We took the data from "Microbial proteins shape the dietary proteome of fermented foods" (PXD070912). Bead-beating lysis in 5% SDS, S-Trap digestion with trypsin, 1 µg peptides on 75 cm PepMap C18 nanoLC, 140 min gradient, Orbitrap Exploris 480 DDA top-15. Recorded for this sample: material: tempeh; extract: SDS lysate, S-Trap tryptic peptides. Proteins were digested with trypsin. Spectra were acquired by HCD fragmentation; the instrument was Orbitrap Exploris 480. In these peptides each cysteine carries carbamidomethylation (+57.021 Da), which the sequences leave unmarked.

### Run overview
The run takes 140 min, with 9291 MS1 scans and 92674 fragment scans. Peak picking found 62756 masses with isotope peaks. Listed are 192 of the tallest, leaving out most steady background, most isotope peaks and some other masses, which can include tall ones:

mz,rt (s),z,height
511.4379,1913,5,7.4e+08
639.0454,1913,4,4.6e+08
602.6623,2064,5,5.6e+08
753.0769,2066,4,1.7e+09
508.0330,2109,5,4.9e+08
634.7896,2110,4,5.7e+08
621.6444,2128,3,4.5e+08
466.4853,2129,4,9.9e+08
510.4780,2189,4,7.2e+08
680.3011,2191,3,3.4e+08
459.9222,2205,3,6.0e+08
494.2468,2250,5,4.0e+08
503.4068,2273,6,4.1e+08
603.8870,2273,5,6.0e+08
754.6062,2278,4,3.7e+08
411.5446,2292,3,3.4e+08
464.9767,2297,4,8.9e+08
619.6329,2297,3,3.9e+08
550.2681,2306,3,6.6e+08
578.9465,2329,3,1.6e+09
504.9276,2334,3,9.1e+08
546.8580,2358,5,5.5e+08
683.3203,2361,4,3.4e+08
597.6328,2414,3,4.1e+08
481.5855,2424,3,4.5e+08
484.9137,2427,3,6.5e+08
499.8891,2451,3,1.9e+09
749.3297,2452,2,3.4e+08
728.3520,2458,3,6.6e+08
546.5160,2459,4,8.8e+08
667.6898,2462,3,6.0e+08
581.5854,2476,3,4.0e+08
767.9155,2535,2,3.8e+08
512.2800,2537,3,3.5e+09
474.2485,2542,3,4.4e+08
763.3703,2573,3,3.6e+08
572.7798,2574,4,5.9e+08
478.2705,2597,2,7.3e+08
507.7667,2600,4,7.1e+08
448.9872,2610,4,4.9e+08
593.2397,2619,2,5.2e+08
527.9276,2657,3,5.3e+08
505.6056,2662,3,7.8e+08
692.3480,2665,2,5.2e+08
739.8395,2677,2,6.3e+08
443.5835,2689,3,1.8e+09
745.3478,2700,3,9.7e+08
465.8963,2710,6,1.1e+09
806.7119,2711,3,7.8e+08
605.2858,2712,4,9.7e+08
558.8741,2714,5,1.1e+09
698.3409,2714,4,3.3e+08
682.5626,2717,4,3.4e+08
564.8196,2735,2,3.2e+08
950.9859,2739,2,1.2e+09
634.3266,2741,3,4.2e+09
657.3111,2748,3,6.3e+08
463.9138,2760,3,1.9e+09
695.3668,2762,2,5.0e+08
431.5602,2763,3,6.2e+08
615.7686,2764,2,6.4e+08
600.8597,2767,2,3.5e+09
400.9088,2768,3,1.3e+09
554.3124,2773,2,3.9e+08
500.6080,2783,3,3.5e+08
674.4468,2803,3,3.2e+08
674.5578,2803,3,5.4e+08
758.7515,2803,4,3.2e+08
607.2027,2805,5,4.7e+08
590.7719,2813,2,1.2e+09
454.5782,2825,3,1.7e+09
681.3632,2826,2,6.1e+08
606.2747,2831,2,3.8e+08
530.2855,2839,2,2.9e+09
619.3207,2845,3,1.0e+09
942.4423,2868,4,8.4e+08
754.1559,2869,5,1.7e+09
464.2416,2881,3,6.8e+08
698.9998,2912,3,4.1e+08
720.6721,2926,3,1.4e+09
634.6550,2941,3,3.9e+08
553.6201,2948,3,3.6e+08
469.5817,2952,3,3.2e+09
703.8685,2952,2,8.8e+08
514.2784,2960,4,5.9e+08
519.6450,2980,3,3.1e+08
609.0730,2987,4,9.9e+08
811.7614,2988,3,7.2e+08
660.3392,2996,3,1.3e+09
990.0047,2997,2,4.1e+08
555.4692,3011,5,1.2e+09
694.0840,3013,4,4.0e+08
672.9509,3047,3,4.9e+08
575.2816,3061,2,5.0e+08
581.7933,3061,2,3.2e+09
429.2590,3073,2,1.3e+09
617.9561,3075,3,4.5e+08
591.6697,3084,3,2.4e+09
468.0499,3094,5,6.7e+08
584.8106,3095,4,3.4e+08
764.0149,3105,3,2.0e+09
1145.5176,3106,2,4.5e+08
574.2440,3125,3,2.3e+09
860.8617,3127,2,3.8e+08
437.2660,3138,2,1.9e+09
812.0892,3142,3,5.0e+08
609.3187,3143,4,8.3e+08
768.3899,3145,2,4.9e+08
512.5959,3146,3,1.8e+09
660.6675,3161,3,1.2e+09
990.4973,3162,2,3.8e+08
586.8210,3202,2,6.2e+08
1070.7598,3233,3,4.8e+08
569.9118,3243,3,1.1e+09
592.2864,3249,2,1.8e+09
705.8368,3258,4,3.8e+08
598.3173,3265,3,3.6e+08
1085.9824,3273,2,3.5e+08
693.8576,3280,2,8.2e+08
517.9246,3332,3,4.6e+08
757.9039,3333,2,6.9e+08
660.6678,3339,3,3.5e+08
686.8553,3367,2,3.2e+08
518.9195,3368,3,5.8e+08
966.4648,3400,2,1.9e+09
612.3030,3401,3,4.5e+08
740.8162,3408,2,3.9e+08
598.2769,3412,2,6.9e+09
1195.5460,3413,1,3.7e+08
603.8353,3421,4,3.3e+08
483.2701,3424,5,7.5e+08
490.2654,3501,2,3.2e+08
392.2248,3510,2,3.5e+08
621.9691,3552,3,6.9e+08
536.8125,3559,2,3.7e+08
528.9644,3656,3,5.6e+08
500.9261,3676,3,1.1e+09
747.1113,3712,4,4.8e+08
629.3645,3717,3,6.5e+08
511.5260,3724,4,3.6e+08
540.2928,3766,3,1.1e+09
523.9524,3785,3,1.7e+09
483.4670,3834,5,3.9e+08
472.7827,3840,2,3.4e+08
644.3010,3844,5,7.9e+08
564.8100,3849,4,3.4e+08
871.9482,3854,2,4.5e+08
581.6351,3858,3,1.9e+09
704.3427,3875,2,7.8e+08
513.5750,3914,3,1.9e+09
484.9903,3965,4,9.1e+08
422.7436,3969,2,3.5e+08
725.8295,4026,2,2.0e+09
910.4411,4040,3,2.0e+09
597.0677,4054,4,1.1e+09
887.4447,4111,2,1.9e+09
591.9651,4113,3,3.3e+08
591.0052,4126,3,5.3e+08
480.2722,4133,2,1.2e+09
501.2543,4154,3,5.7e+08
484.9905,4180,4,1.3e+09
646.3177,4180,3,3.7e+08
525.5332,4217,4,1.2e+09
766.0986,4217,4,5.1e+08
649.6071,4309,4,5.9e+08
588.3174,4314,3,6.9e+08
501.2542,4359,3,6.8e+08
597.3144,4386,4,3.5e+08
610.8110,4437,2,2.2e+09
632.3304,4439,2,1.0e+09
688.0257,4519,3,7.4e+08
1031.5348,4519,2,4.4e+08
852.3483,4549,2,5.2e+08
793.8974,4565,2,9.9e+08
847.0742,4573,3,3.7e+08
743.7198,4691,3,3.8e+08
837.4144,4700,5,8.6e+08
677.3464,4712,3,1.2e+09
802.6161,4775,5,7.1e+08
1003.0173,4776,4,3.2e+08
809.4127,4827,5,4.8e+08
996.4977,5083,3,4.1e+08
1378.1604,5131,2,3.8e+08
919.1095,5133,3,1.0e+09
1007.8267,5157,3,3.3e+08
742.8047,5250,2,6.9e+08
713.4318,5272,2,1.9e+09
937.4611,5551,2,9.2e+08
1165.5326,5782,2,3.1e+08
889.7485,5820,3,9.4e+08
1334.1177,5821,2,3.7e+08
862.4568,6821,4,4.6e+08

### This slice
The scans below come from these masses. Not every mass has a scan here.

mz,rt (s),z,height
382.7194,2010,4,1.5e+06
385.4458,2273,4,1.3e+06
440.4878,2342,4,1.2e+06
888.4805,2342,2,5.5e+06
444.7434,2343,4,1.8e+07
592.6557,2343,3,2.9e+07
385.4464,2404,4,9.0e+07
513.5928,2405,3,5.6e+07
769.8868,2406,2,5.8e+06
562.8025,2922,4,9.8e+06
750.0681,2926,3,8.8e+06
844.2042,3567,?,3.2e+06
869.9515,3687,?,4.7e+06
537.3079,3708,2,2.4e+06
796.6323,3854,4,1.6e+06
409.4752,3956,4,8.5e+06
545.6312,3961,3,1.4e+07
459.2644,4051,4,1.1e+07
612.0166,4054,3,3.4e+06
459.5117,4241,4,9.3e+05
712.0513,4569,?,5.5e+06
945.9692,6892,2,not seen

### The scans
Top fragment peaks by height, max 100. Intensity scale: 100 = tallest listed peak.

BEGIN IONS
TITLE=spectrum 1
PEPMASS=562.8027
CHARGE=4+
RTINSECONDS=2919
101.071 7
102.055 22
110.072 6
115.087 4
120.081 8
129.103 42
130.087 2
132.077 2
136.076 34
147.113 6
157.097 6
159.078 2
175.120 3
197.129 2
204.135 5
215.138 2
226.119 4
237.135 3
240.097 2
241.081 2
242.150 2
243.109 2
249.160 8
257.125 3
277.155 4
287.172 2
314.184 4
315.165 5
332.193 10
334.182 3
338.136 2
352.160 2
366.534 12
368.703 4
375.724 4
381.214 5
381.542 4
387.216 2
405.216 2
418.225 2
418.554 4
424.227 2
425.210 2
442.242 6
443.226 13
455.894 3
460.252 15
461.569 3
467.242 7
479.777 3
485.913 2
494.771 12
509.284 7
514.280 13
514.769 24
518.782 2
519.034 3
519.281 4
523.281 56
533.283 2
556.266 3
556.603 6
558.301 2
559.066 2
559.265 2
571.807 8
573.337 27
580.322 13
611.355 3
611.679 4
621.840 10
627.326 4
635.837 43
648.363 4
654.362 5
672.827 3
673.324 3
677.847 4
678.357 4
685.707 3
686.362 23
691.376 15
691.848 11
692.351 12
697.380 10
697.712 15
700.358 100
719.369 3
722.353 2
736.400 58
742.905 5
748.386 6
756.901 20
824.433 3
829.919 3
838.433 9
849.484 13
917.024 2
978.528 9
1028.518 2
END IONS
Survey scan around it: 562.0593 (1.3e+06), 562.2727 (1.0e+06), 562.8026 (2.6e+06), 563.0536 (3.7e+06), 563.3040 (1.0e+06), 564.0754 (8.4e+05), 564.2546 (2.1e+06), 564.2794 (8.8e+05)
ID: LRRPSYTNGPQEIYIQQGK
Reliability: secure, 99%
Close rivals: nothing close
Marked peaks:
m/z 147.113: y1+
m/z 204.135: y2+
m/z 332.193: y3+
m/z 460.252: y4+
m/z 573.337: y5+
m/z 287.172: y5++
m/z 736.400: y6+
m/z 368.703: y6++
m/z 849.484: y7+
m/z 978.528: y8+
m/z 175.120: b4+++
m/z 494.771: b8++
m/z 523.281: b9++
m/z 571.807: b10++
m/z 381.542: b10+++
m/z 635.837: b11++
m/z 424.227: b11+++
m/z 700.358: b12++
m/z 467.242: b12+++
m/z 756.901: b13++
m/z 838.433: b14++
m/z 129.103: y1-H2O+
m/z 130.087: y1-NH3+
m/z 314.184: y3-H2O+
m/z 315.165: y3-NH3+
m/z 442.242: y4-H2O+
m/z 443.226: y4-NH3+
m/z 719.369: y6-NH3+
m/z 514.280: b9-H2O++
m/z 514.769: b9-NH3++
m/z 627.326: b11-NH3++
m/z 691.848: b12-NH3++
m/z 748.386: b13-NH3++
m/z 829.919: b14-NH3++
m/z 558.301: precursor-H2O++++
m/z 226.119: internal PQ
m/z 242.150: internal IQ
m/z 249.160: internal IY-CO
m/z 257.125: internal QQ
m/z 277.155: internal IY
m/z 405.216: internal YIQ
m/z 519.281: internal EIYI
m/z 101.071: imm(Q)
m/z 102.055: imm(E)
m/z 136.076: imm(Y)
m/z 692.351: b12-NH3++ isotope

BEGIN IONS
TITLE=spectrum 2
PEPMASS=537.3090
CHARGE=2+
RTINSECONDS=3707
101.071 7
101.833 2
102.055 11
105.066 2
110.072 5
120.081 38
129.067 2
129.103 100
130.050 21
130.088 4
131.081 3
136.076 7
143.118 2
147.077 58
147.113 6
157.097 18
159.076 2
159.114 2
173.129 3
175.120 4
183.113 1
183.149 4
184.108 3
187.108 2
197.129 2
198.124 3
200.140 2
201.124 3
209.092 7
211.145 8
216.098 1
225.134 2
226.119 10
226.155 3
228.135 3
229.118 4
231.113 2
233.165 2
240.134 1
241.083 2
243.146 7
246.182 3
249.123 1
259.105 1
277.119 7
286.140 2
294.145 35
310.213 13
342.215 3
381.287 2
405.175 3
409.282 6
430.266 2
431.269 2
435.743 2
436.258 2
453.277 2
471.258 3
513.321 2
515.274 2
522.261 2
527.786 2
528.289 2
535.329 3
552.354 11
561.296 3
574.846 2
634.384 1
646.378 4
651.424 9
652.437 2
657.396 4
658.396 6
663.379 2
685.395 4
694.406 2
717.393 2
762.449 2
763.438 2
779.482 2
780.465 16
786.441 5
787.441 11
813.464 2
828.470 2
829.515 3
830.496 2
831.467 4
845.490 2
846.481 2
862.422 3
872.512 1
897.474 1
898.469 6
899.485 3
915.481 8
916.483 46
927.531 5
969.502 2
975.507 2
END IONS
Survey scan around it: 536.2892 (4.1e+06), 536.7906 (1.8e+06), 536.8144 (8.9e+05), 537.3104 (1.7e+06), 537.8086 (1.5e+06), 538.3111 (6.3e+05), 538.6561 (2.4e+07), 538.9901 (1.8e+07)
ID: NKPLVVEFQ
Reliability: probable, 90%
Close rivals: nothing close
Marked peaks:
m/z 147.077: y1+
m/z 294.145: y2+
m/z 522.261: y4+
m/z 831.467: y7+
m/z 243.146: b2+
m/z 453.277: b4+
m/z 552.354: b5+
m/z 651.424: b6+
m/z 780.465: b7+
m/z 927.531: b8+
m/z 129.067: y1-H2O+
m/z 130.050: y1-NH3+
m/z 277.119: y2-NH3+
m/z 405.175: y3-H2O+
m/z 717.393: y6-NH3+
m/z 813.464: y7-H2O+
m/z 225.134: b2-H2O+
m/z 226.119: b2-NH3+
m/z 436.258: b4-NH3+
m/z 535.329: b5-NH3+
m/z 634.384: b6-NH3+
m/z 762.449: b7-H2O+
m/z 763.438: b7-NH3+
m/z 310.213: internal PLV
m/z 409.282: internal PLVV
m/z 685.395: internal PLVVEF
m/z 101.071: imm(Q)
m/z 102.055: imm(E)
m/z 120.081: imm(F)

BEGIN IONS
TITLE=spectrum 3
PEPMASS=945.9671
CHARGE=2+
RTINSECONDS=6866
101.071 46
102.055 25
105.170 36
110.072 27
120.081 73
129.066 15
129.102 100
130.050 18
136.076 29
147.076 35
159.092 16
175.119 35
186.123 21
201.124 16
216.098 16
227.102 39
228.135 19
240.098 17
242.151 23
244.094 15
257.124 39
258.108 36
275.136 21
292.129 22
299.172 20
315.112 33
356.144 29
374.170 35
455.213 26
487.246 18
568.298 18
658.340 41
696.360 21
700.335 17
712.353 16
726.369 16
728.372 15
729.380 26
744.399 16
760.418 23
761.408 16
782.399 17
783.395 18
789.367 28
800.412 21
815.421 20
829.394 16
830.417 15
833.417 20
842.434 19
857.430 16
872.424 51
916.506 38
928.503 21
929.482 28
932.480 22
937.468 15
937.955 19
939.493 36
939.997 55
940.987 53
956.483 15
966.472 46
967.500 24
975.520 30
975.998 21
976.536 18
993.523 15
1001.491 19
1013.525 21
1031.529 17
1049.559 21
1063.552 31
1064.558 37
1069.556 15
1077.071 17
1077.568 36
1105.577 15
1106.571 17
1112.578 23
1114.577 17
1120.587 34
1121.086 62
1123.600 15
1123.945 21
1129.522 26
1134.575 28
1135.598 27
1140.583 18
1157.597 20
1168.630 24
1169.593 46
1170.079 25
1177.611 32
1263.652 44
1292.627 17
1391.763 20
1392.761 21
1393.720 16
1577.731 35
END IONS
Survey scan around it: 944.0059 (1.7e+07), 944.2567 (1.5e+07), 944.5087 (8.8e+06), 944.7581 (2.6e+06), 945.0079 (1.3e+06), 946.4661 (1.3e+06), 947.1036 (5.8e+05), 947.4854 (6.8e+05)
ID: unidentified

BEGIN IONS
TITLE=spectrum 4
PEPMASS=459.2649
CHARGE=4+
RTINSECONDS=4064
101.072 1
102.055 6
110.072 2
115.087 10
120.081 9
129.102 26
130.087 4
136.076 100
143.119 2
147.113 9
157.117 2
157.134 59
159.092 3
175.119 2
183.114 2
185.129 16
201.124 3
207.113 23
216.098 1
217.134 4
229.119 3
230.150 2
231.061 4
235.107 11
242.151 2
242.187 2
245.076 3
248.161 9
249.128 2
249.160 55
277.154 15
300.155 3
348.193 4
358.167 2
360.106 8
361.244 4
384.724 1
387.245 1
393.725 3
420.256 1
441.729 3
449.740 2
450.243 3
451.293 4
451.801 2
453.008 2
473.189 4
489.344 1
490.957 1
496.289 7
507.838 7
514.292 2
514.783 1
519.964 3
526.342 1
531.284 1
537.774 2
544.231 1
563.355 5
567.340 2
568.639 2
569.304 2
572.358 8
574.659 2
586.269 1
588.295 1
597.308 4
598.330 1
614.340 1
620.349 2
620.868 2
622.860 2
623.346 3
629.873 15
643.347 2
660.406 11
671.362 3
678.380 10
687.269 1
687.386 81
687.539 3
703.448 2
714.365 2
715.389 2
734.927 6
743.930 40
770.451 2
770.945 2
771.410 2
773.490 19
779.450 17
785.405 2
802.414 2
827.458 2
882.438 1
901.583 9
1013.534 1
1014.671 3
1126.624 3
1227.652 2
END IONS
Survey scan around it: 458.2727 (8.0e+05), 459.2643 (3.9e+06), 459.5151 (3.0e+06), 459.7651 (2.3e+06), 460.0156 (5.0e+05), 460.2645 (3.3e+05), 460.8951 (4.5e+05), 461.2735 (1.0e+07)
ID: LYALDDELKLGNKLTK
Reliability: secure, 99%
Close rivals: nothing close
Marked peaks:
m/z 147.113: y1+
m/z 248.161: y2+
m/z 361.244: y3+
m/z 489.344: y4+
m/z 660.406: y6+
m/z 773.490: y7+
m/z 387.245: y7++
m/z 901.583: y8+
m/z 451.293: y8++
m/z 1014.671: y9+
m/z 507.838: y9++
m/z 572.358: y10++
m/z 629.873: y11++
m/z 420.256: y11+++
m/z 687.386: y12++
m/z 743.930: y13++
m/z 496.289: y13+++
m/z 779.450: y14++
m/z 519.964: y14+++
m/z 277.154: b2+
m/z 348.193: b3+
m/z 531.284: b9++
m/z 129.102: y1-H2O+
m/z 130.087: y1-NH3+
m/z 230.150: y2-H2O+
m/z 563.355: y10-H2O++
m/z 620.868: y11-H2O++
m/z 678.380: y12-H2O++
m/z 734.927: y13-H2O++
m/z 770.451: y14-H2O++
m/z 770.945: y14-NH3++
m/z 249.160: a2+
m/z 157.134: internal AL-CO
m/z 185.129: internal AL
m/z 201.124: internal LD-CO
m/z 207.113: internal YA-CO
m/z 229.119: internal LD
m/z 231.061: internal DD
m/z 235.107: internal YA
m/z 242.187: internal LK
m/z 245.076: internal DE
m/z 300.155: internal ALD
m/z 360.106: internal DDE
m/z 473.189: internal LDDE
m/z 102.055: imm(E)
m/z 136.076: imm(Y)

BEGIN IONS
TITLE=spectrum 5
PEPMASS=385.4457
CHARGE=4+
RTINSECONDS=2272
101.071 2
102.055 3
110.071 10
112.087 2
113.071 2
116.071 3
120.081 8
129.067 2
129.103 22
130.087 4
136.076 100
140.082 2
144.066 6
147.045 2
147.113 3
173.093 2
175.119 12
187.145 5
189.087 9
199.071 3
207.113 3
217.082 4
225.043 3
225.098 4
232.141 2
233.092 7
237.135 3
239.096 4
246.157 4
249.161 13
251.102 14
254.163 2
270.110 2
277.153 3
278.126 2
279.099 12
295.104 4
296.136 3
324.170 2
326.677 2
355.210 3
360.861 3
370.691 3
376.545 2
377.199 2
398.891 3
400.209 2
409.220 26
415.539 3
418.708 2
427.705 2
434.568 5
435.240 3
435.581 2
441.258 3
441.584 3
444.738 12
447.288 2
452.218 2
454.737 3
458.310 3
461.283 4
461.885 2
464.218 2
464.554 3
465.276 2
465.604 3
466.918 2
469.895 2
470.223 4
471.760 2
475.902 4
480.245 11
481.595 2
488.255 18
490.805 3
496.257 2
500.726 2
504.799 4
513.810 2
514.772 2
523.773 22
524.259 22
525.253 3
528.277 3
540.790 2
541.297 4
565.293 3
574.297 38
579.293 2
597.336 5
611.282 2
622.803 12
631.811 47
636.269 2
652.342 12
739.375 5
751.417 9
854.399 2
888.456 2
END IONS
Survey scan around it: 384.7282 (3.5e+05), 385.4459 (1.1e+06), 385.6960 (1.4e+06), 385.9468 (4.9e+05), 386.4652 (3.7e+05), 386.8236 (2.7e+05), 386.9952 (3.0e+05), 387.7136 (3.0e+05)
ID: IYDTASHVKDYAR
Reliability: secure, 99%
Close rivals: nothing close
Marked peaks:
m/z 175.119: y1+
m/z 246.157: y2+
m/z 409.220: y3+
m/z 652.342: y5+
m/z 326.677: y5++
m/z 751.417: y6+
m/z 444.738: y7++
m/z 488.255: y8++
m/z 523.773: y9++
m/z 574.297: y10++
m/z 631.811: y11++
m/z 475.902: y12+++
m/z 277.153: b2+
m/z 514.772: y9-H2O++
m/z 565.293: y10-H2O++
m/z 622.803: y11-H2O++
m/z 249.161: a2+
m/z 173.093: internal TA
m/z 189.087: internal DT-CO
m/z 199.071: internal DT-H2O
m/z 217.082: internal DT
m/z 225.098: internal SH
m/z 237.135: internal HV
m/z 251.102: internal YD-CO
m/z 278.126: internal ASH-H2O
m/z 279.099: internal YD
m/z 296.136: internal ASH
m/z 324.170: internal SHV
m/z 110.071: imm(H)
m/z 112.087: imm(R-NH3)
m/z 136.076: imm(Y)

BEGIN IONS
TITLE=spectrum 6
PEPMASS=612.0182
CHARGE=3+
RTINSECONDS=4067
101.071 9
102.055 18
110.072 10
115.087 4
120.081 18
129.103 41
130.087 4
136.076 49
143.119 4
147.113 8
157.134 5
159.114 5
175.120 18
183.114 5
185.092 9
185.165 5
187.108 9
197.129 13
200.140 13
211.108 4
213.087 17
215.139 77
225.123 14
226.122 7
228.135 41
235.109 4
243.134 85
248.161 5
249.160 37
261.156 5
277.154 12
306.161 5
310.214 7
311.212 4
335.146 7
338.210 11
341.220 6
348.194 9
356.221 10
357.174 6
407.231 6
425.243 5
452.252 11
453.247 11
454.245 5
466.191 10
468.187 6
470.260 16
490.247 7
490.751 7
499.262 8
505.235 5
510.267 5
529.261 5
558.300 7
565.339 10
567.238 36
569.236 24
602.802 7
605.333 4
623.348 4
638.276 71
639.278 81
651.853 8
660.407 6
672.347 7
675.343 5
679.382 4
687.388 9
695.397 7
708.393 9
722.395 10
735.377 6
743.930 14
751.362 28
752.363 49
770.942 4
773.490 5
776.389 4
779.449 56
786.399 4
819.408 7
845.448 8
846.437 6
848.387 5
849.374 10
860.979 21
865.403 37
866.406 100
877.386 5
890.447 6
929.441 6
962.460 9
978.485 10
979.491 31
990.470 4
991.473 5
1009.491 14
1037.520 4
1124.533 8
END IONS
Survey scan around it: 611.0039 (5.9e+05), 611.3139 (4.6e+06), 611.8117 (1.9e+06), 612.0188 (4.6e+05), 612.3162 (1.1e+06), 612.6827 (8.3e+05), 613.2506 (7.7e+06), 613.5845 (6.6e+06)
Same neutral mass as scan 4, at another charge and at about the same time. Shared peaks include that scan's b3+, y1+, y2+, y6+, y7+, y12++, y13++ and y14++.
ID: LYALDDELKLGNKLTK
Reliability: secure, 99%
Close rivals: nothing close
Marked peaks:
m/z 147.113: y1+
m/z 248.161: y2+
m/z 660.407: y6+
m/z 773.490: y7+
m/z 687.388: y12++
m/z 743.930: y13++
m/z 779.449: y14++
m/z 860.979: y15++
m/z 277.154: b2+
m/z 348.194: b3+
m/z 129.103: y1-H2O+
m/z 130.087: y1-NH3+
m/z 770.942: y14-NH3++
m/z 558.300: b5-H2O+
m/z 249.160: a2+
m/z 102.055: imm(E)
m/z 136.076: imm(Y)
Probably co-isolated: ELINLATMCR, charge 2, m/z 610.81; its peaks: y1+ 175.120, b2+ 243.134, b3+ 356.221, y3+ 466.191, b4+ 470.260, y4+ 567.238, y5+ 638.276, y6+ 751.362, y7+ 865.403, y8+ 978.485

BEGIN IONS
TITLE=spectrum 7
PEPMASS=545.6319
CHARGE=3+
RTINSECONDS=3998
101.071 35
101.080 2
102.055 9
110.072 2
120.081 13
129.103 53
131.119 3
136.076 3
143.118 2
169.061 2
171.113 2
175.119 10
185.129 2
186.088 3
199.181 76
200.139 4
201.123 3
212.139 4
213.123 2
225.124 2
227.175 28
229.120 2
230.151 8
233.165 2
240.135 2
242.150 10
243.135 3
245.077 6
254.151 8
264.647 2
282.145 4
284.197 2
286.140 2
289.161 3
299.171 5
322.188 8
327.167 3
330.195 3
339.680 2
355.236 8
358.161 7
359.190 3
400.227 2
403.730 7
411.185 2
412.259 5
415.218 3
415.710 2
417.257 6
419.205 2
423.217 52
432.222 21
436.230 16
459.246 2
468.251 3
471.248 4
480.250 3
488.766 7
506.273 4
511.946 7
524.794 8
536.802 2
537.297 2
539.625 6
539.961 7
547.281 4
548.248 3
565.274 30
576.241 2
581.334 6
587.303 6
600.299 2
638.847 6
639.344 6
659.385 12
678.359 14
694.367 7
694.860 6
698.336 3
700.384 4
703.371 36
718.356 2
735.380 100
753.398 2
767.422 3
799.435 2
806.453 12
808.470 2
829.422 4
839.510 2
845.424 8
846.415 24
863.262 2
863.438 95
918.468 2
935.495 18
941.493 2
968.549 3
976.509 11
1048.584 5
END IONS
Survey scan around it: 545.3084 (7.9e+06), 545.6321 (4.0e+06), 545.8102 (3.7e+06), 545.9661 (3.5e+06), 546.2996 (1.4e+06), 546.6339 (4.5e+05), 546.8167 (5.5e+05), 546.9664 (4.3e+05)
ID: TKEDIIEFIEKNR
Reliability: secure, 99%
Close rivals: nothing close
Marked peaks:
m/z 175.119: y1+
m/z 289.161: y2+
m/z 417.257: y3+
m/z 659.385: y5+
m/z 330.195: y5++
m/z 806.453: y6+
m/z 403.730: y6++
m/z 935.495: y7+
m/z 468.251: y7++
m/z 1048.584: y8+
m/z 524.794: y8++
m/z 581.334: y9++
m/z 638.847: y10++
m/z 703.371: y11++
m/z 767.422: y12++
m/z 511.946: y12+++
m/z 230.151: b2+
m/z 359.190: b3+
m/z 587.303: b5+
m/z 700.384: b6+
m/z 829.422: b7+
m/z 415.218: b7++
m/z 976.509: b8+
m/z 400.227: y3-NH3+
m/z 264.647: y4-H2O++
m/z 918.468: y7-NH3+
m/z 459.246: y7-H2O++
m/z 694.367: y11-H2O++
m/z 694.860: y11-NH3++
m/z 212.139: b2-H2O+
m/z 213.123: b2-NH3+
m/z 539.625: precursor-H2O+++
m/z 539.961: precursor-NH3+++
m/z 358.161: internal EDI
m/z 471.248: internal EDII
m/z 102.055: imm(E)
m/z 120.081: imm(F)
m/z 639.344: y10++ isotope
Probably co-isolated: LLQGIENFR, charge 2, m/z 545.31; its peaks: b2+ 227.175, y2+ 322.188, b3+ 355.236, b4+ 412.259, y3+ 436.230, y4+ 565.274, y5+ 678.359, y6+ 735.380, y7+ 863.438

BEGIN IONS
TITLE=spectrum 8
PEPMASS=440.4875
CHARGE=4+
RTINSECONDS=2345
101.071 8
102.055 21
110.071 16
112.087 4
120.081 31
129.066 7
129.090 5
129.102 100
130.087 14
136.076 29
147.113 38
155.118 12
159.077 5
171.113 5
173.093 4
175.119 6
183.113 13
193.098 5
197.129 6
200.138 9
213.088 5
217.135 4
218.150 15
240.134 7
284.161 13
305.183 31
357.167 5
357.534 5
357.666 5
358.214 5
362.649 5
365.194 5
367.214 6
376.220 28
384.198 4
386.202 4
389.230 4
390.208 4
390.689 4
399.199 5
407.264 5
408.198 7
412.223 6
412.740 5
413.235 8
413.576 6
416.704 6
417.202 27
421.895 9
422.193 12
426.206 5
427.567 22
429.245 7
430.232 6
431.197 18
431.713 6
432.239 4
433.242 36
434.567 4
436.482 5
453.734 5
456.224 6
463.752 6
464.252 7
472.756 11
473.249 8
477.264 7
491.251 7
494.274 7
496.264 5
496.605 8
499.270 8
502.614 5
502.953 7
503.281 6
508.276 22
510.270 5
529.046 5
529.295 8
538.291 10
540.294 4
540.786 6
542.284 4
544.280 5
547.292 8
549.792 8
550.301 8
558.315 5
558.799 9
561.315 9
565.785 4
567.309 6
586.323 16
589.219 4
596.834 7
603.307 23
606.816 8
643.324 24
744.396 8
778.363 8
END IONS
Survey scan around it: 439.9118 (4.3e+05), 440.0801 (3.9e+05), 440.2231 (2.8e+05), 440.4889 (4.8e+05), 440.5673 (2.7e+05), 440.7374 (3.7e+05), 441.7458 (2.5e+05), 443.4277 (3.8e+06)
ID: KAGESIKETATN[Ammonia-loss]IGASAK
Reliability: favoured, 70%
Close rivals: something unlisted (outside chance, 30%)
Marked peaks:
m/z 147.113: y1+
m/z 218.150: y2+
m/z 305.183: y3+
m/z 376.220: y4+
m/z 433.242: y5+
m/z 744.396: y8+
m/z 544.280: y17+++
m/z 200.138: b2+
m/z 386.202: b4+
m/z 586.323: b6+
m/z 472.756: b9++
m/z 508.276: b10++
m/z 558.799: b11++
m/z 129.102: y1-H2O+
m/z 130.087: y1-NH3+
m/z 529.295: y6-NH3+
m/z 183.113: b2-NH3+
m/z 240.134: b3-NH3+
m/z 120.081: b3-H2O++
m/z 463.752: b9-H2O++
m/z 499.270: b10-H2O++
m/z 549.792: b11-H2O++
m/z 430.232: internal KETA
m/z 102.055: imm(E)
m/z 464.252: b9-H2O++ isotope

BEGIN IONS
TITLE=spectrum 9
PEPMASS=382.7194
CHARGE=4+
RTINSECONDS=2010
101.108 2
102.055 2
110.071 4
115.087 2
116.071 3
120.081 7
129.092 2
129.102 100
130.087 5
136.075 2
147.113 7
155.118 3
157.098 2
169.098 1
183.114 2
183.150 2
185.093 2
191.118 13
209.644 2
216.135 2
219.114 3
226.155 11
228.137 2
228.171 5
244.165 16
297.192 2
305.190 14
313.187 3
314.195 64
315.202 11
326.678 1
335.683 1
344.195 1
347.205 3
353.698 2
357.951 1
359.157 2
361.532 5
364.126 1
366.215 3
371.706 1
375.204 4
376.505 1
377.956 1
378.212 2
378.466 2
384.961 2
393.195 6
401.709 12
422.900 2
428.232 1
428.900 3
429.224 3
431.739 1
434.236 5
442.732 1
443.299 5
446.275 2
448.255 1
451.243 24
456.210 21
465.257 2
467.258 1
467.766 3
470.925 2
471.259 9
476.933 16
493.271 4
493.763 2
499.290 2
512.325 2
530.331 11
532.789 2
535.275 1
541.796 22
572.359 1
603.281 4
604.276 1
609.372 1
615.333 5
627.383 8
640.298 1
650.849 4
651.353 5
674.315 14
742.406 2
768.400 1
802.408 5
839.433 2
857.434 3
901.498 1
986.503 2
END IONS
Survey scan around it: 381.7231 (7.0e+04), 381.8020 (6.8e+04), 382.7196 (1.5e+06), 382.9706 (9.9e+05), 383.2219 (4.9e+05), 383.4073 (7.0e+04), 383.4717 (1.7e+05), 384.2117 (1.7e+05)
ID: VKAFPKDDPSKAPK
Reliability: secure, 99%
Close rivals: nothing close
Marked peaks:
m/z 147.113: y1+
m/z 244.165: y2+
m/z 315.202: y3+
m/z 443.299: y4+
m/z 530.331: y5+
m/z 627.383: y6+
m/z 314.195: y6++
m/z 742.406: y7+
m/z 371.706: y7++
m/z 857.434: y8+
m/z 429.224: y8++
m/z 493.271: y9++
m/z 541.796: y10++
m/z 361.532: y10+++
m/z 615.333: y11++
m/z 650.849: y12++
m/z 434.236: y12+++
m/z 476.933: y13+++
m/z 357.951: y13++++
m/z 228.171: b2+
m/z 446.275: b4+
m/z 451.243: b8++
m/z 428.900: b12+++
m/z 129.102: y1-H2O+
m/z 130.087: y1-NH3+
m/z 226.155: y2-H2O+
m/z 297.192: y3-H2O+
m/z 512.325: y5-H2O+
m/z 609.372: y6-H2O+
m/z 305.190: y6-H2O++
m/z 839.433: y8-H2O+
m/z 532.789: y10-H2O++
m/z 442.732: b8-NH3++
m/z 378.212: precursor-H2O++++
m/z 378.466: precursor-NH3++++
m/z 157.098: internal PS-CO
m/z 169.098: internal AP
m/z 185.093: internal PS
m/z 191.118: internal AF-CO
m/z 216.135: internal SK
m/z 219.114: internal AF
m/z 313.187: internal PSK
m/z 359.157: internal KDD
m/z 456.210: internal PKDD
m/z 640.298: internal PKDDPS
m/z 101.108: imm(K)
m/z 120.081: imm(F)
m/z 651.353: y12++ isotope

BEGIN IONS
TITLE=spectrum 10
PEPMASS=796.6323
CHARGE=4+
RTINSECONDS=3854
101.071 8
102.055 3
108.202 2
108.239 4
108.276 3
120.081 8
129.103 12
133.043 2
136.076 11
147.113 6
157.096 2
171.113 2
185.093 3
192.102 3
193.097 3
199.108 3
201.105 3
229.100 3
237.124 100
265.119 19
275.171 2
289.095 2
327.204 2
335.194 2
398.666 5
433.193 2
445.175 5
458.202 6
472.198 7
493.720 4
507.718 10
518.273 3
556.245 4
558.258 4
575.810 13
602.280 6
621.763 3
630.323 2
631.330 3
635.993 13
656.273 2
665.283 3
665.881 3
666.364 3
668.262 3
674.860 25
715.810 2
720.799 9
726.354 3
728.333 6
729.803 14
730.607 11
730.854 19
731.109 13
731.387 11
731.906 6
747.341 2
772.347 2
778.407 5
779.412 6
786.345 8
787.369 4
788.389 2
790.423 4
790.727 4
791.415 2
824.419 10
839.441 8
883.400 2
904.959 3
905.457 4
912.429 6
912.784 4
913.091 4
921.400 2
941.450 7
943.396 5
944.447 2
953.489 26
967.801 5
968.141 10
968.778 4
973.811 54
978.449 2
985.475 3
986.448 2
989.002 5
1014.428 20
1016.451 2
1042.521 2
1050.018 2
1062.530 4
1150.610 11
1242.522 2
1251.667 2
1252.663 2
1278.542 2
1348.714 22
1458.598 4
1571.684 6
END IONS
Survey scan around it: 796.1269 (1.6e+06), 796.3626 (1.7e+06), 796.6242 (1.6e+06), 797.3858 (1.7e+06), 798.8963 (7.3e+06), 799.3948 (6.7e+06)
ID: TYPSSGSHDQFAPMSELPTPTKPQYTSTK
Reliability: secure, 99%
Close rivals: nothing close
Marked peaks:
m/z 147.113: y1+
m/z 335.194: y3+
m/z 824.419: y7+
m/z 1150.610: y10+
m/z 575.810: y10++
m/z 1251.667: y11+
m/z 1348.714: y12+
m/z 674.860: y12++
m/z 839.441: y15++
m/z 904.959: y16++
m/z 953.489: y17++
m/z 635.993: y17+++
m/z 989.002: y18++
m/z 1062.530: y19++
m/z 941.450: y26+++
m/z 973.811: y27+++
m/z 730.607: y27++++
m/z 265.119: b2+
m/z 1278.542: b12+
m/z 787.369: b22+++
m/z 129.103: y1-H2O+
m/z 518.273: y9-H2O++
m/z 237.124: a2+
m/z 157.096: internal PS-CO
m/z 171.113: internal PT-CO
m/z 185.093: internal PS
m/z 199.108: internal PT
m/z 201.105: internal PM-CO
m/z 229.100: internal PM
m/z 327.204: internal PTK
m/z 445.175: internal PMSE
m/z 558.258: internal PMSEL
m/z 101.071: imm(Q)
m/z 102.055: imm(E)
m/z 120.081: imm(F)
m/z 136.076: imm(Y)
m/z 730.854: y27++++ isotope
m/z 731.109: y27++++ 2nd isotope
m/z 905.457: y16++ isotope
m/z 1252.663: y11+ isotope

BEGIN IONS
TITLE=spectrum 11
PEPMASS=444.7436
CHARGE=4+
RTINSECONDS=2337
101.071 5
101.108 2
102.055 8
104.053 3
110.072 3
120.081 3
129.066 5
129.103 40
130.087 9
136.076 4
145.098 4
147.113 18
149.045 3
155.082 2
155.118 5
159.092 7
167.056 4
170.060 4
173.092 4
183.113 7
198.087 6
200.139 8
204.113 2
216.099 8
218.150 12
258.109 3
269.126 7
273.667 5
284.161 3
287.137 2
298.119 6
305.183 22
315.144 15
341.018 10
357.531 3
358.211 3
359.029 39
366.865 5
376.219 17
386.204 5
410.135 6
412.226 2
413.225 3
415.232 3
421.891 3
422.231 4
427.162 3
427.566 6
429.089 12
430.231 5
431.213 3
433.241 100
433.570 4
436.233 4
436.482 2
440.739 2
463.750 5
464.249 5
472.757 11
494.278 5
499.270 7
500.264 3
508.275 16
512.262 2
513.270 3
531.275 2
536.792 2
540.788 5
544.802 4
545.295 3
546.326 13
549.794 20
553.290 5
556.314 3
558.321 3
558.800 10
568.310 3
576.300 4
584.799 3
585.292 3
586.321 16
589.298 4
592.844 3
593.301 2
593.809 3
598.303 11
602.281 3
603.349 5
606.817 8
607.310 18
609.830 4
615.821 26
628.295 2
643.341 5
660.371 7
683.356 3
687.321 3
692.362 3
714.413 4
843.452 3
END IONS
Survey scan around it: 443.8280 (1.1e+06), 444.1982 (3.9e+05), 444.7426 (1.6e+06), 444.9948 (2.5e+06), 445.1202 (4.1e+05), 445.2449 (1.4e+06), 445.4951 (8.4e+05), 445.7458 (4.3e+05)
ID: KAGESIKETATNIGASAK
Reliability: secure, 99%
Close rivals: nothing close
Marked peaks:
m/z 147.113: y1+
m/z 218.150: y2+
m/z 305.183: y3+
m/z 376.219: y4+
m/z 433.241: y5+
m/z 546.326: y6+
m/z 273.667: y6++
m/z 660.371: y7+
m/z 200.139: b2+
m/z 386.204: b4+
m/z 586.321: b6+
m/z 714.413: b7+
m/z 843.452: b8+
m/z 422.231: b8++
m/z 472.757: b9++
m/z 508.275: b10++
m/z 558.800: b11++
m/z 615.821: b12++
m/z 129.103: y1-H2O+
m/z 130.087: y1-NH3+
m/z 358.211: y4-H2O+
m/z 415.232: y5-H2O+
m/z 643.341: y7-NH3+
m/z 183.113: b2-NH3+
m/z 568.310: b6-H2O+
m/z 413.225: b8-H2O++
m/z 463.750: b9-H2O++
m/z 499.270: b10-H2O++
m/z 549.794: b11-H2O++
m/z 606.817: b12-H2O++
m/z 607.310: b12-NH3++
m/z 692.362: b14-NH3++
m/z 101.108: a1+
m/z 101.071: internal AG-CO
m/z 129.066: internal AG
m/z 145.098: internal TA-CO
m/z 155.082: internal TA-H2O
m/z 173.092: internal TA
m/z 198.087: internal TN-H2O
m/z 216.099: internal TN
m/z 258.109: internal AGE
m/z 269.126: internal ATN-H2O
m/z 287.137: internal ATN
m/z 430.231: internal KETA
m/z 102.055: imm(E)
m/z 464.249: b9-H2O++ isotope

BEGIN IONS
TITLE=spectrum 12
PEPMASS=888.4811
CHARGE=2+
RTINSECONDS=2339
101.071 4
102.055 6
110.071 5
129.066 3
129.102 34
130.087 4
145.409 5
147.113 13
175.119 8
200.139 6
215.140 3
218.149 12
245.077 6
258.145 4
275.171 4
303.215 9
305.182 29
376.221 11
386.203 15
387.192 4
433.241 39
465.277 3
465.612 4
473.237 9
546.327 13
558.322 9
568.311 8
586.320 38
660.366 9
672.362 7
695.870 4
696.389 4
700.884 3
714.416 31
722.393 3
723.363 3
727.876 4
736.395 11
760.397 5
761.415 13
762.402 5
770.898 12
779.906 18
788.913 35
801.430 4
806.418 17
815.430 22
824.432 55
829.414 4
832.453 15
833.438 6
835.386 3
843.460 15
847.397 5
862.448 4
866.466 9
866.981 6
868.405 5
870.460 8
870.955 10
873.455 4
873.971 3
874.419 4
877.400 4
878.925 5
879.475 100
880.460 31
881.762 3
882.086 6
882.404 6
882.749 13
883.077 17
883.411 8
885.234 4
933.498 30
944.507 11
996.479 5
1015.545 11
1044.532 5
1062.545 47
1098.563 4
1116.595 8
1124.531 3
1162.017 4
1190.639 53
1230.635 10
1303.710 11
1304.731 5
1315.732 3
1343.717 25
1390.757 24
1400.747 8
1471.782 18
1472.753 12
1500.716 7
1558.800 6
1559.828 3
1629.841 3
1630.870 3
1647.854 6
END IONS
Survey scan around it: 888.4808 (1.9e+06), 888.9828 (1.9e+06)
Same neutral mass as scan 11, in a different charge state and at about the same time. Recurring here: scan 11's b8+, y1+, y2+, y3+, y4+, y5+, y6+ and y7+.
ID: KAGESIKETATNIGASAK
Reliability: secure, 99%
Close rivals: nothing close
Marked peaks:
m/z 147.113: y1+
m/z 218.149: y2+
m/z 305.182: y3+
m/z 376.221: y4+
m/z 433.241: y5+
m/z 546.327: y6+
m/z 660.366: y7+
m/z 761.415: y8+
m/z 832.453: y9+
m/z 933.498: y10+
m/z 1062.545: y11+
m/z 1190.639: y12+
m/z 1303.710: y13+
m/z 1390.757: y14+
m/z 760.397: y15++
m/z 788.913: y16++
m/z 1647.854: y17+
m/z 824.432: y17++
m/z 200.139: b2+
m/z 386.203: b4+
m/z 473.237: b5+
m/z 586.320: b6+
m/z 714.416: b7+
m/z 843.460: b8+
m/z 944.507: b9+
m/z 1015.545: b10+
m/z 1116.595: b11+
m/z 1230.635: b12+
m/z 1343.717: b13+
m/z 672.362: b13++
m/z 1400.747: b14+
m/z 1471.782: b15+
m/z 736.395: b15++
m/z 1558.800: b16+
m/z 779.906: b16++
m/z 1629.841: b17+
m/z 815.430: b17++
m/z 129.102: y1-H2O+
m/z 130.087: y1-NH3+
m/z 1044.532: y11-H2O+
m/z 568.311: b6-H2O+
m/z 727.876: b15-NH3++
m/z 770.898: b16-H2O++
m/z 806.418: b17-H2O++
m/z 558.322: a6+
m/z 1315.732: a13+
m/z 879.475: precursor-H2O++
m/z 101.071: internal AG-CO
m/z 129.066: internal AG
m/z 258.145: internal KE
m/z 102.055: imm(E)

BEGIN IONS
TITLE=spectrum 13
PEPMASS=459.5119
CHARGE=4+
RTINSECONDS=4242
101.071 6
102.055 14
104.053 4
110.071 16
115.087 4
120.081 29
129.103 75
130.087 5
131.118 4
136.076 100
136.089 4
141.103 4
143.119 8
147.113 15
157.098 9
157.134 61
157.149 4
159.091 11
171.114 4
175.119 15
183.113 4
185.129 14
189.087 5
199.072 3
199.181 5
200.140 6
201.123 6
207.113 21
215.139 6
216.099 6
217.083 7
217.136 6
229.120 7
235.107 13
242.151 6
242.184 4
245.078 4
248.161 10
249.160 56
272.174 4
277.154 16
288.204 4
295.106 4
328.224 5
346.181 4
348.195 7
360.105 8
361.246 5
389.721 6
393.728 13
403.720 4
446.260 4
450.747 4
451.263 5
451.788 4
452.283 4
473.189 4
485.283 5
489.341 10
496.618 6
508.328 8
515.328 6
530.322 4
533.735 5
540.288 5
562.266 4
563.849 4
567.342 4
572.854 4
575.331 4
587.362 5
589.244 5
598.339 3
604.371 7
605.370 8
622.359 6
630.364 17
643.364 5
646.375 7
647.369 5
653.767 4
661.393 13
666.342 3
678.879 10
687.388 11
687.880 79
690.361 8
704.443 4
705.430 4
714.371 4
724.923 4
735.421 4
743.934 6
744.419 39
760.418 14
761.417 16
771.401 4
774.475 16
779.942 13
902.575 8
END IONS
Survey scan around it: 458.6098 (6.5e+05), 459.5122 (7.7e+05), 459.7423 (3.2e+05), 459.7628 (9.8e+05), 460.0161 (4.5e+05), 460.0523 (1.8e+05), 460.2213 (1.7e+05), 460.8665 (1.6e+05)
Compared with scan 6, this peptide measures about 0.99 Da heavier. Shared peaks include that scan's b2+, b3+, y1+ and y2+. Moved by the same mass, divided by the ion's charge: that scan's y6+ to 661.393, y7+ to 774.475, y12++ to 687.880, y13++ to 744.419, y14++ to 779.942.
ID: LYALDDELKLGN[Deamidated]KLTK
Reliability: secure, 99%
Close rivals: nothing close
Marked peaks:
m/z 147.113: y1+
m/z 248.161: y2+
m/z 361.246: y3+
m/z 489.341: y4+
m/z 604.371: y5+
m/z 661.393: y6+
m/z 774.475: y7+
m/z 902.575: y8+
m/z 451.788: y8++
m/z 508.328: y9++
m/z 572.854: y10++
m/z 630.364: y11++
m/z 687.880: y12++
m/z 744.419: y13++
m/z 496.618: y13+++
m/z 779.942: y14++
m/z 277.154: b2+
m/z 348.195: b3+
m/z 129.103: y1-H2O+
m/z 130.087: y1-NH3+
m/z 563.849: y10-H2O++
m/z 678.879: y12-H2O++
m/z 735.421: y13-H2O++
m/z 249.160: a2+
m/z 143.119: internal LG-CO
m/z 157.134: internal AL-CO
m/z 171.114: internal LG
m/z 185.129: internal AL
m/z 201.123: internal LD-CO
m/z 207.113: internal YA-CO
m/z 215.139: internal LT
m/z 217.083: internal DE-CO
m/z 229.120: internal LD
m/z 235.107: internal YA
m/z 245.078: internal DE
m/z 360.105: internal DDE
m/z 473.189: internal LDDE
m/z 102.055: imm(E)
m/z 136.076: imm(Y)

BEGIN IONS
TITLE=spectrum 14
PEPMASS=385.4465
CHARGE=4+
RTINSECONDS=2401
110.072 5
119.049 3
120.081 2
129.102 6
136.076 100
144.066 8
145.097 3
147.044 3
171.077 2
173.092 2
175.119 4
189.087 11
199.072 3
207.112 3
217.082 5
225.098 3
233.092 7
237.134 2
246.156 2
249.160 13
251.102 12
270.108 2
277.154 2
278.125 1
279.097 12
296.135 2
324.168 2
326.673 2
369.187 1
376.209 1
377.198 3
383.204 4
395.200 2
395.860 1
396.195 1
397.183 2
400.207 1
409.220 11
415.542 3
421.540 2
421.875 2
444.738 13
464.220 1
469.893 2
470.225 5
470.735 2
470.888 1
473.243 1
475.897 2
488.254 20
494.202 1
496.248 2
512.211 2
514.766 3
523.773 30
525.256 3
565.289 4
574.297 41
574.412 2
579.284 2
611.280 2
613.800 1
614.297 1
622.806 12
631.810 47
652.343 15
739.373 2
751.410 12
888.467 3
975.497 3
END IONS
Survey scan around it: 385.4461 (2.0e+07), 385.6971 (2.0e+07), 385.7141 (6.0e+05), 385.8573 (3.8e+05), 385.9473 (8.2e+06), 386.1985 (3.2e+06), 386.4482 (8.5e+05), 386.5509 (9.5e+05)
The same precursor as scan 5, but 2 min later. Shared peaks include that scan's y5++, y6+, y7++, y8++, y9++, y10++, y11++ and y12+++.
ID: IYDTASHVKDYAR
Reliability: secure, 99%
Close rivals: nothing close
Marked peaks:
m/z 175.119: y1+
m/z 246.156: y2+
m/z 409.220: y3+
m/z 652.343: y5+
m/z 326.673: y5++
m/z 751.410: y6+
m/z 376.209: y6++
m/z 888.467: y7+
m/z 444.738: y7++
m/z 975.497: y8+
m/z 488.254: y8++
m/z 523.773: y9++
m/z 574.297: y10++
m/z 383.204: y10+++
m/z 631.810: y11++
m/z 421.540: y11+++
m/z 475.897: y12+++
m/z 277.154: b2+
m/z 514.766: y9-H2O++
m/z 565.289: y10-H2O++
m/z 622.806: y11-H2O++
m/z 249.160: a2+
m/z 145.097: internal TA-CO
m/z 173.092: internal TA
m/z 189.087: internal DT-CO
m/z 199.072: internal DT-H2O
m/z 217.082: internal DT
m/z 225.098: internal SH
m/z 237.134: internal HV
m/z 251.102: internal YD-CO
m/z 278.125: internal ASH-H2O
m/z 279.097: internal YD
m/z 296.135: internal ASH
m/z 324.168: internal SHV
m/z 397.183: internal TASH
m/z 110.072: imm(H)
m/z 136.076: imm(Y)
m/z 421.875: y11+++ isotope

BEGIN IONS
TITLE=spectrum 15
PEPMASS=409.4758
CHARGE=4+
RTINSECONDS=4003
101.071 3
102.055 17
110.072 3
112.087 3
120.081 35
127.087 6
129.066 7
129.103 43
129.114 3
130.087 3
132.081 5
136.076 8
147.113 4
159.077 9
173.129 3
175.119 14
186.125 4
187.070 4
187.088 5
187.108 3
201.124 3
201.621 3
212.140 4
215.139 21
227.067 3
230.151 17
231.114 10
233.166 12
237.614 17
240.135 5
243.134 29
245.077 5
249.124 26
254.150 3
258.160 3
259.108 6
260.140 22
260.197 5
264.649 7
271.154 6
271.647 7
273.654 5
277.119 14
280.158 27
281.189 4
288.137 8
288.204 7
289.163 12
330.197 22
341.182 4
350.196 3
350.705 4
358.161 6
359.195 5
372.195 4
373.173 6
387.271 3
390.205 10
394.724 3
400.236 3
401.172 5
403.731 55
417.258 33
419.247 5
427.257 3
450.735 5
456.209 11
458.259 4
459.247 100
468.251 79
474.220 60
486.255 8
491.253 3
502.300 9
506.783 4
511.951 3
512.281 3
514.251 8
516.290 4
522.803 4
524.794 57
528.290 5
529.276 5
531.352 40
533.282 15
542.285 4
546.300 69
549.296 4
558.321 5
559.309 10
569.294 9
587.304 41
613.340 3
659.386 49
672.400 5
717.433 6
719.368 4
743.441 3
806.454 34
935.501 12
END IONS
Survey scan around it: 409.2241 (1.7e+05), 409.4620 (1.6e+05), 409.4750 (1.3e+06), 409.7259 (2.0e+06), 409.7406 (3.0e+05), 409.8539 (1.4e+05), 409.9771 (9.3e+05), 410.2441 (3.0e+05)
The same neutral mass as scan 7, at another charge and at about the same time. The peaks in common include that scan's y5+, y5++, y6+, y6++, y7+, y7++, y8++ and y12+++.
ID: TKEDIIEFIEKNR
Reliability: secure, 99%
Close rivals: nothing close
Marked peaks:
m/z 175.119: y1+
m/z 289.163: y2+
m/z 417.258: y3+
m/z 546.300: y4+
m/z 273.654: y4++
m/z 659.386: y5+
m/z 330.197: y5++
m/z 806.454: y6+
m/z 403.731: y6++
m/z 935.501: y7+
m/z 468.251: y7++
m/z 524.794: y8++
m/z 350.196: y8+++
m/z 511.951: y12+++
m/z 230.151: b2+
m/z 359.195: b3+
m/z 474.220: b4+
m/z 237.614: b4++
m/z 587.304: b5+
m/z 271.154: y2-H2O+
m/z 400.236: y3-NH3+
m/z 528.290: y4-H2O+
m/z 529.276: y4-NH3+
m/z 264.649: y4-H2O++
m/z 394.724: y6-H2O++
m/z 459.247: y7-H2O++
m/z 212.140: b2-H2O+
m/z 341.182: b3-H2O+
m/z 456.209: b4-H2O+
m/z 569.294: b5-H2O+
m/z 559.309: a5+
m/z 215.139: internal IE-CO
m/z 227.067: internal ED-H2O
m/z 243.134: internal IE
m/z 245.077: internal ED
m/z 249.124: internal EF-CO
m/z 259.108: internal EF-H2O
m/z 277.119: internal EF
m/z 358.161: internal EDI
m/z 372.195: internal IEF-H2O
m/z 373.173: internal KED
m/z 390.205: internal IEF
m/z 486.255: internal KEDI
m/z 102.055: imm(E)
m/z 112.087: imm(R-NH3)
m/z 120.081: imm(F)
m/z 129.114: imm(R)
m/z 512.281: y12+++ isotope

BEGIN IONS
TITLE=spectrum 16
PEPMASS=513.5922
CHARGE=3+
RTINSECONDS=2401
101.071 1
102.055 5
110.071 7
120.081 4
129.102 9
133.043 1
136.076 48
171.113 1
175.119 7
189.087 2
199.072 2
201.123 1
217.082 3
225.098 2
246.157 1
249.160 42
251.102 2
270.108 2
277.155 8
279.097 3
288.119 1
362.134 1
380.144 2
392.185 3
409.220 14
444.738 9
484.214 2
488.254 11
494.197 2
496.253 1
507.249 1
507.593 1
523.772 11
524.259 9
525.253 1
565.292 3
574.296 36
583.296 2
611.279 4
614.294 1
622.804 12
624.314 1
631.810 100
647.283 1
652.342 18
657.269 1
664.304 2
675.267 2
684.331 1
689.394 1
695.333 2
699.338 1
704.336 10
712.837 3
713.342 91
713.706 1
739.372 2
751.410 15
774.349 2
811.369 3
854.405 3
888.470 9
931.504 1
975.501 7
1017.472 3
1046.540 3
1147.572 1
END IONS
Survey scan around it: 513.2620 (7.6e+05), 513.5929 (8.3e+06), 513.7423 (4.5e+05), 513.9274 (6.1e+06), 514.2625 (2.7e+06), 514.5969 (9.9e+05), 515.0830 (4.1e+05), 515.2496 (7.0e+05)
The same neutral mass as scan 5, in a different charge state, but 2 min later. Recurring here: that scan's y3+, y5+, y6+, y7++, y8++, y9++, y10++ and y11++.
ID: IYDTASHVKDYAR
Reliability: secure, 99%
Close rivals: nothing close
Marked peaks:
m/z 175.119: y1+
m/z 246.157: y2+
m/z 409.220: y3+
m/z 652.342: y5+
m/z 751.410: y6+
m/z 888.470: y7+
m/z 444.738: y7++
m/z 975.501: y8+
m/z 488.254: y8++
m/z 1046.540: y9+
m/z 523.772: y9++
m/z 574.296: y10++
m/z 631.810: y11++
m/z 713.342: y12++
m/z 277.155: b2+
m/z 392.185: b3+
m/z 565.292: y10-H2O++
m/z 622.804: y11-H2O++
m/z 704.336: y12-H2O++
m/z 249.160: a2+
m/z 507.593: precursor-H2O+++
m/z 189.087: internal DT-CO
m/z 199.072: internal DT-H2O
m/z 217.082: internal DT
m/z 225.098: internal SH
m/z 251.102: internal YD-CO
m/z 270.108: internal DTA-H2O
m/z 279.097: internal YD
m/z 288.119: internal DTA
m/z 362.134: internal YDT-H2O
m/z 380.144: internal YDT
m/z 110.071: imm(H)
m/z 136.076: imm(Y)

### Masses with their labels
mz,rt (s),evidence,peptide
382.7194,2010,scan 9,VKAFPKDDPSKAPK
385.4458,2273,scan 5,IYDTASHVKDYAR
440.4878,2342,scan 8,KAGESIKETATN[Ammonia-loss]IGASAK (uncertain)
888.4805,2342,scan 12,KAGESIKETATNIGASAK
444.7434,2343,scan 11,KAGESIKETATNIGASAK
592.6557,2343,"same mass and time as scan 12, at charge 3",KAGESIKETATNIGASAK
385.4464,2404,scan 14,IYDTASHVKDYAR
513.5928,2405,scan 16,IYDTASHVKDYAR
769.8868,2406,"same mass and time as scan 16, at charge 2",IYDTASHVKDYAR
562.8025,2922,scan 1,LRRPSYTNGPQEIYIQQGK
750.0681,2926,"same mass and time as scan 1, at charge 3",LRRPSYTNGPQEIYIQQGK
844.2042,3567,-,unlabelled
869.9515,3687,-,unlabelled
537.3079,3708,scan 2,NKPLVVEFQ
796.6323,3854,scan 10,TYPSSGSHDQFAPMSELPTPTKPQYTSTK
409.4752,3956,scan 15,TKEDIIEFIEKNR
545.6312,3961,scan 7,TKEDIIEFIEKNR
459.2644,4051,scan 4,LYALDDELKLGNKLTK
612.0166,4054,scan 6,LYALDDELKLGNKLTK
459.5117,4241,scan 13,LYALDDELKLGN[Deamidated]KLTK
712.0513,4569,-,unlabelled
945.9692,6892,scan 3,unlabelled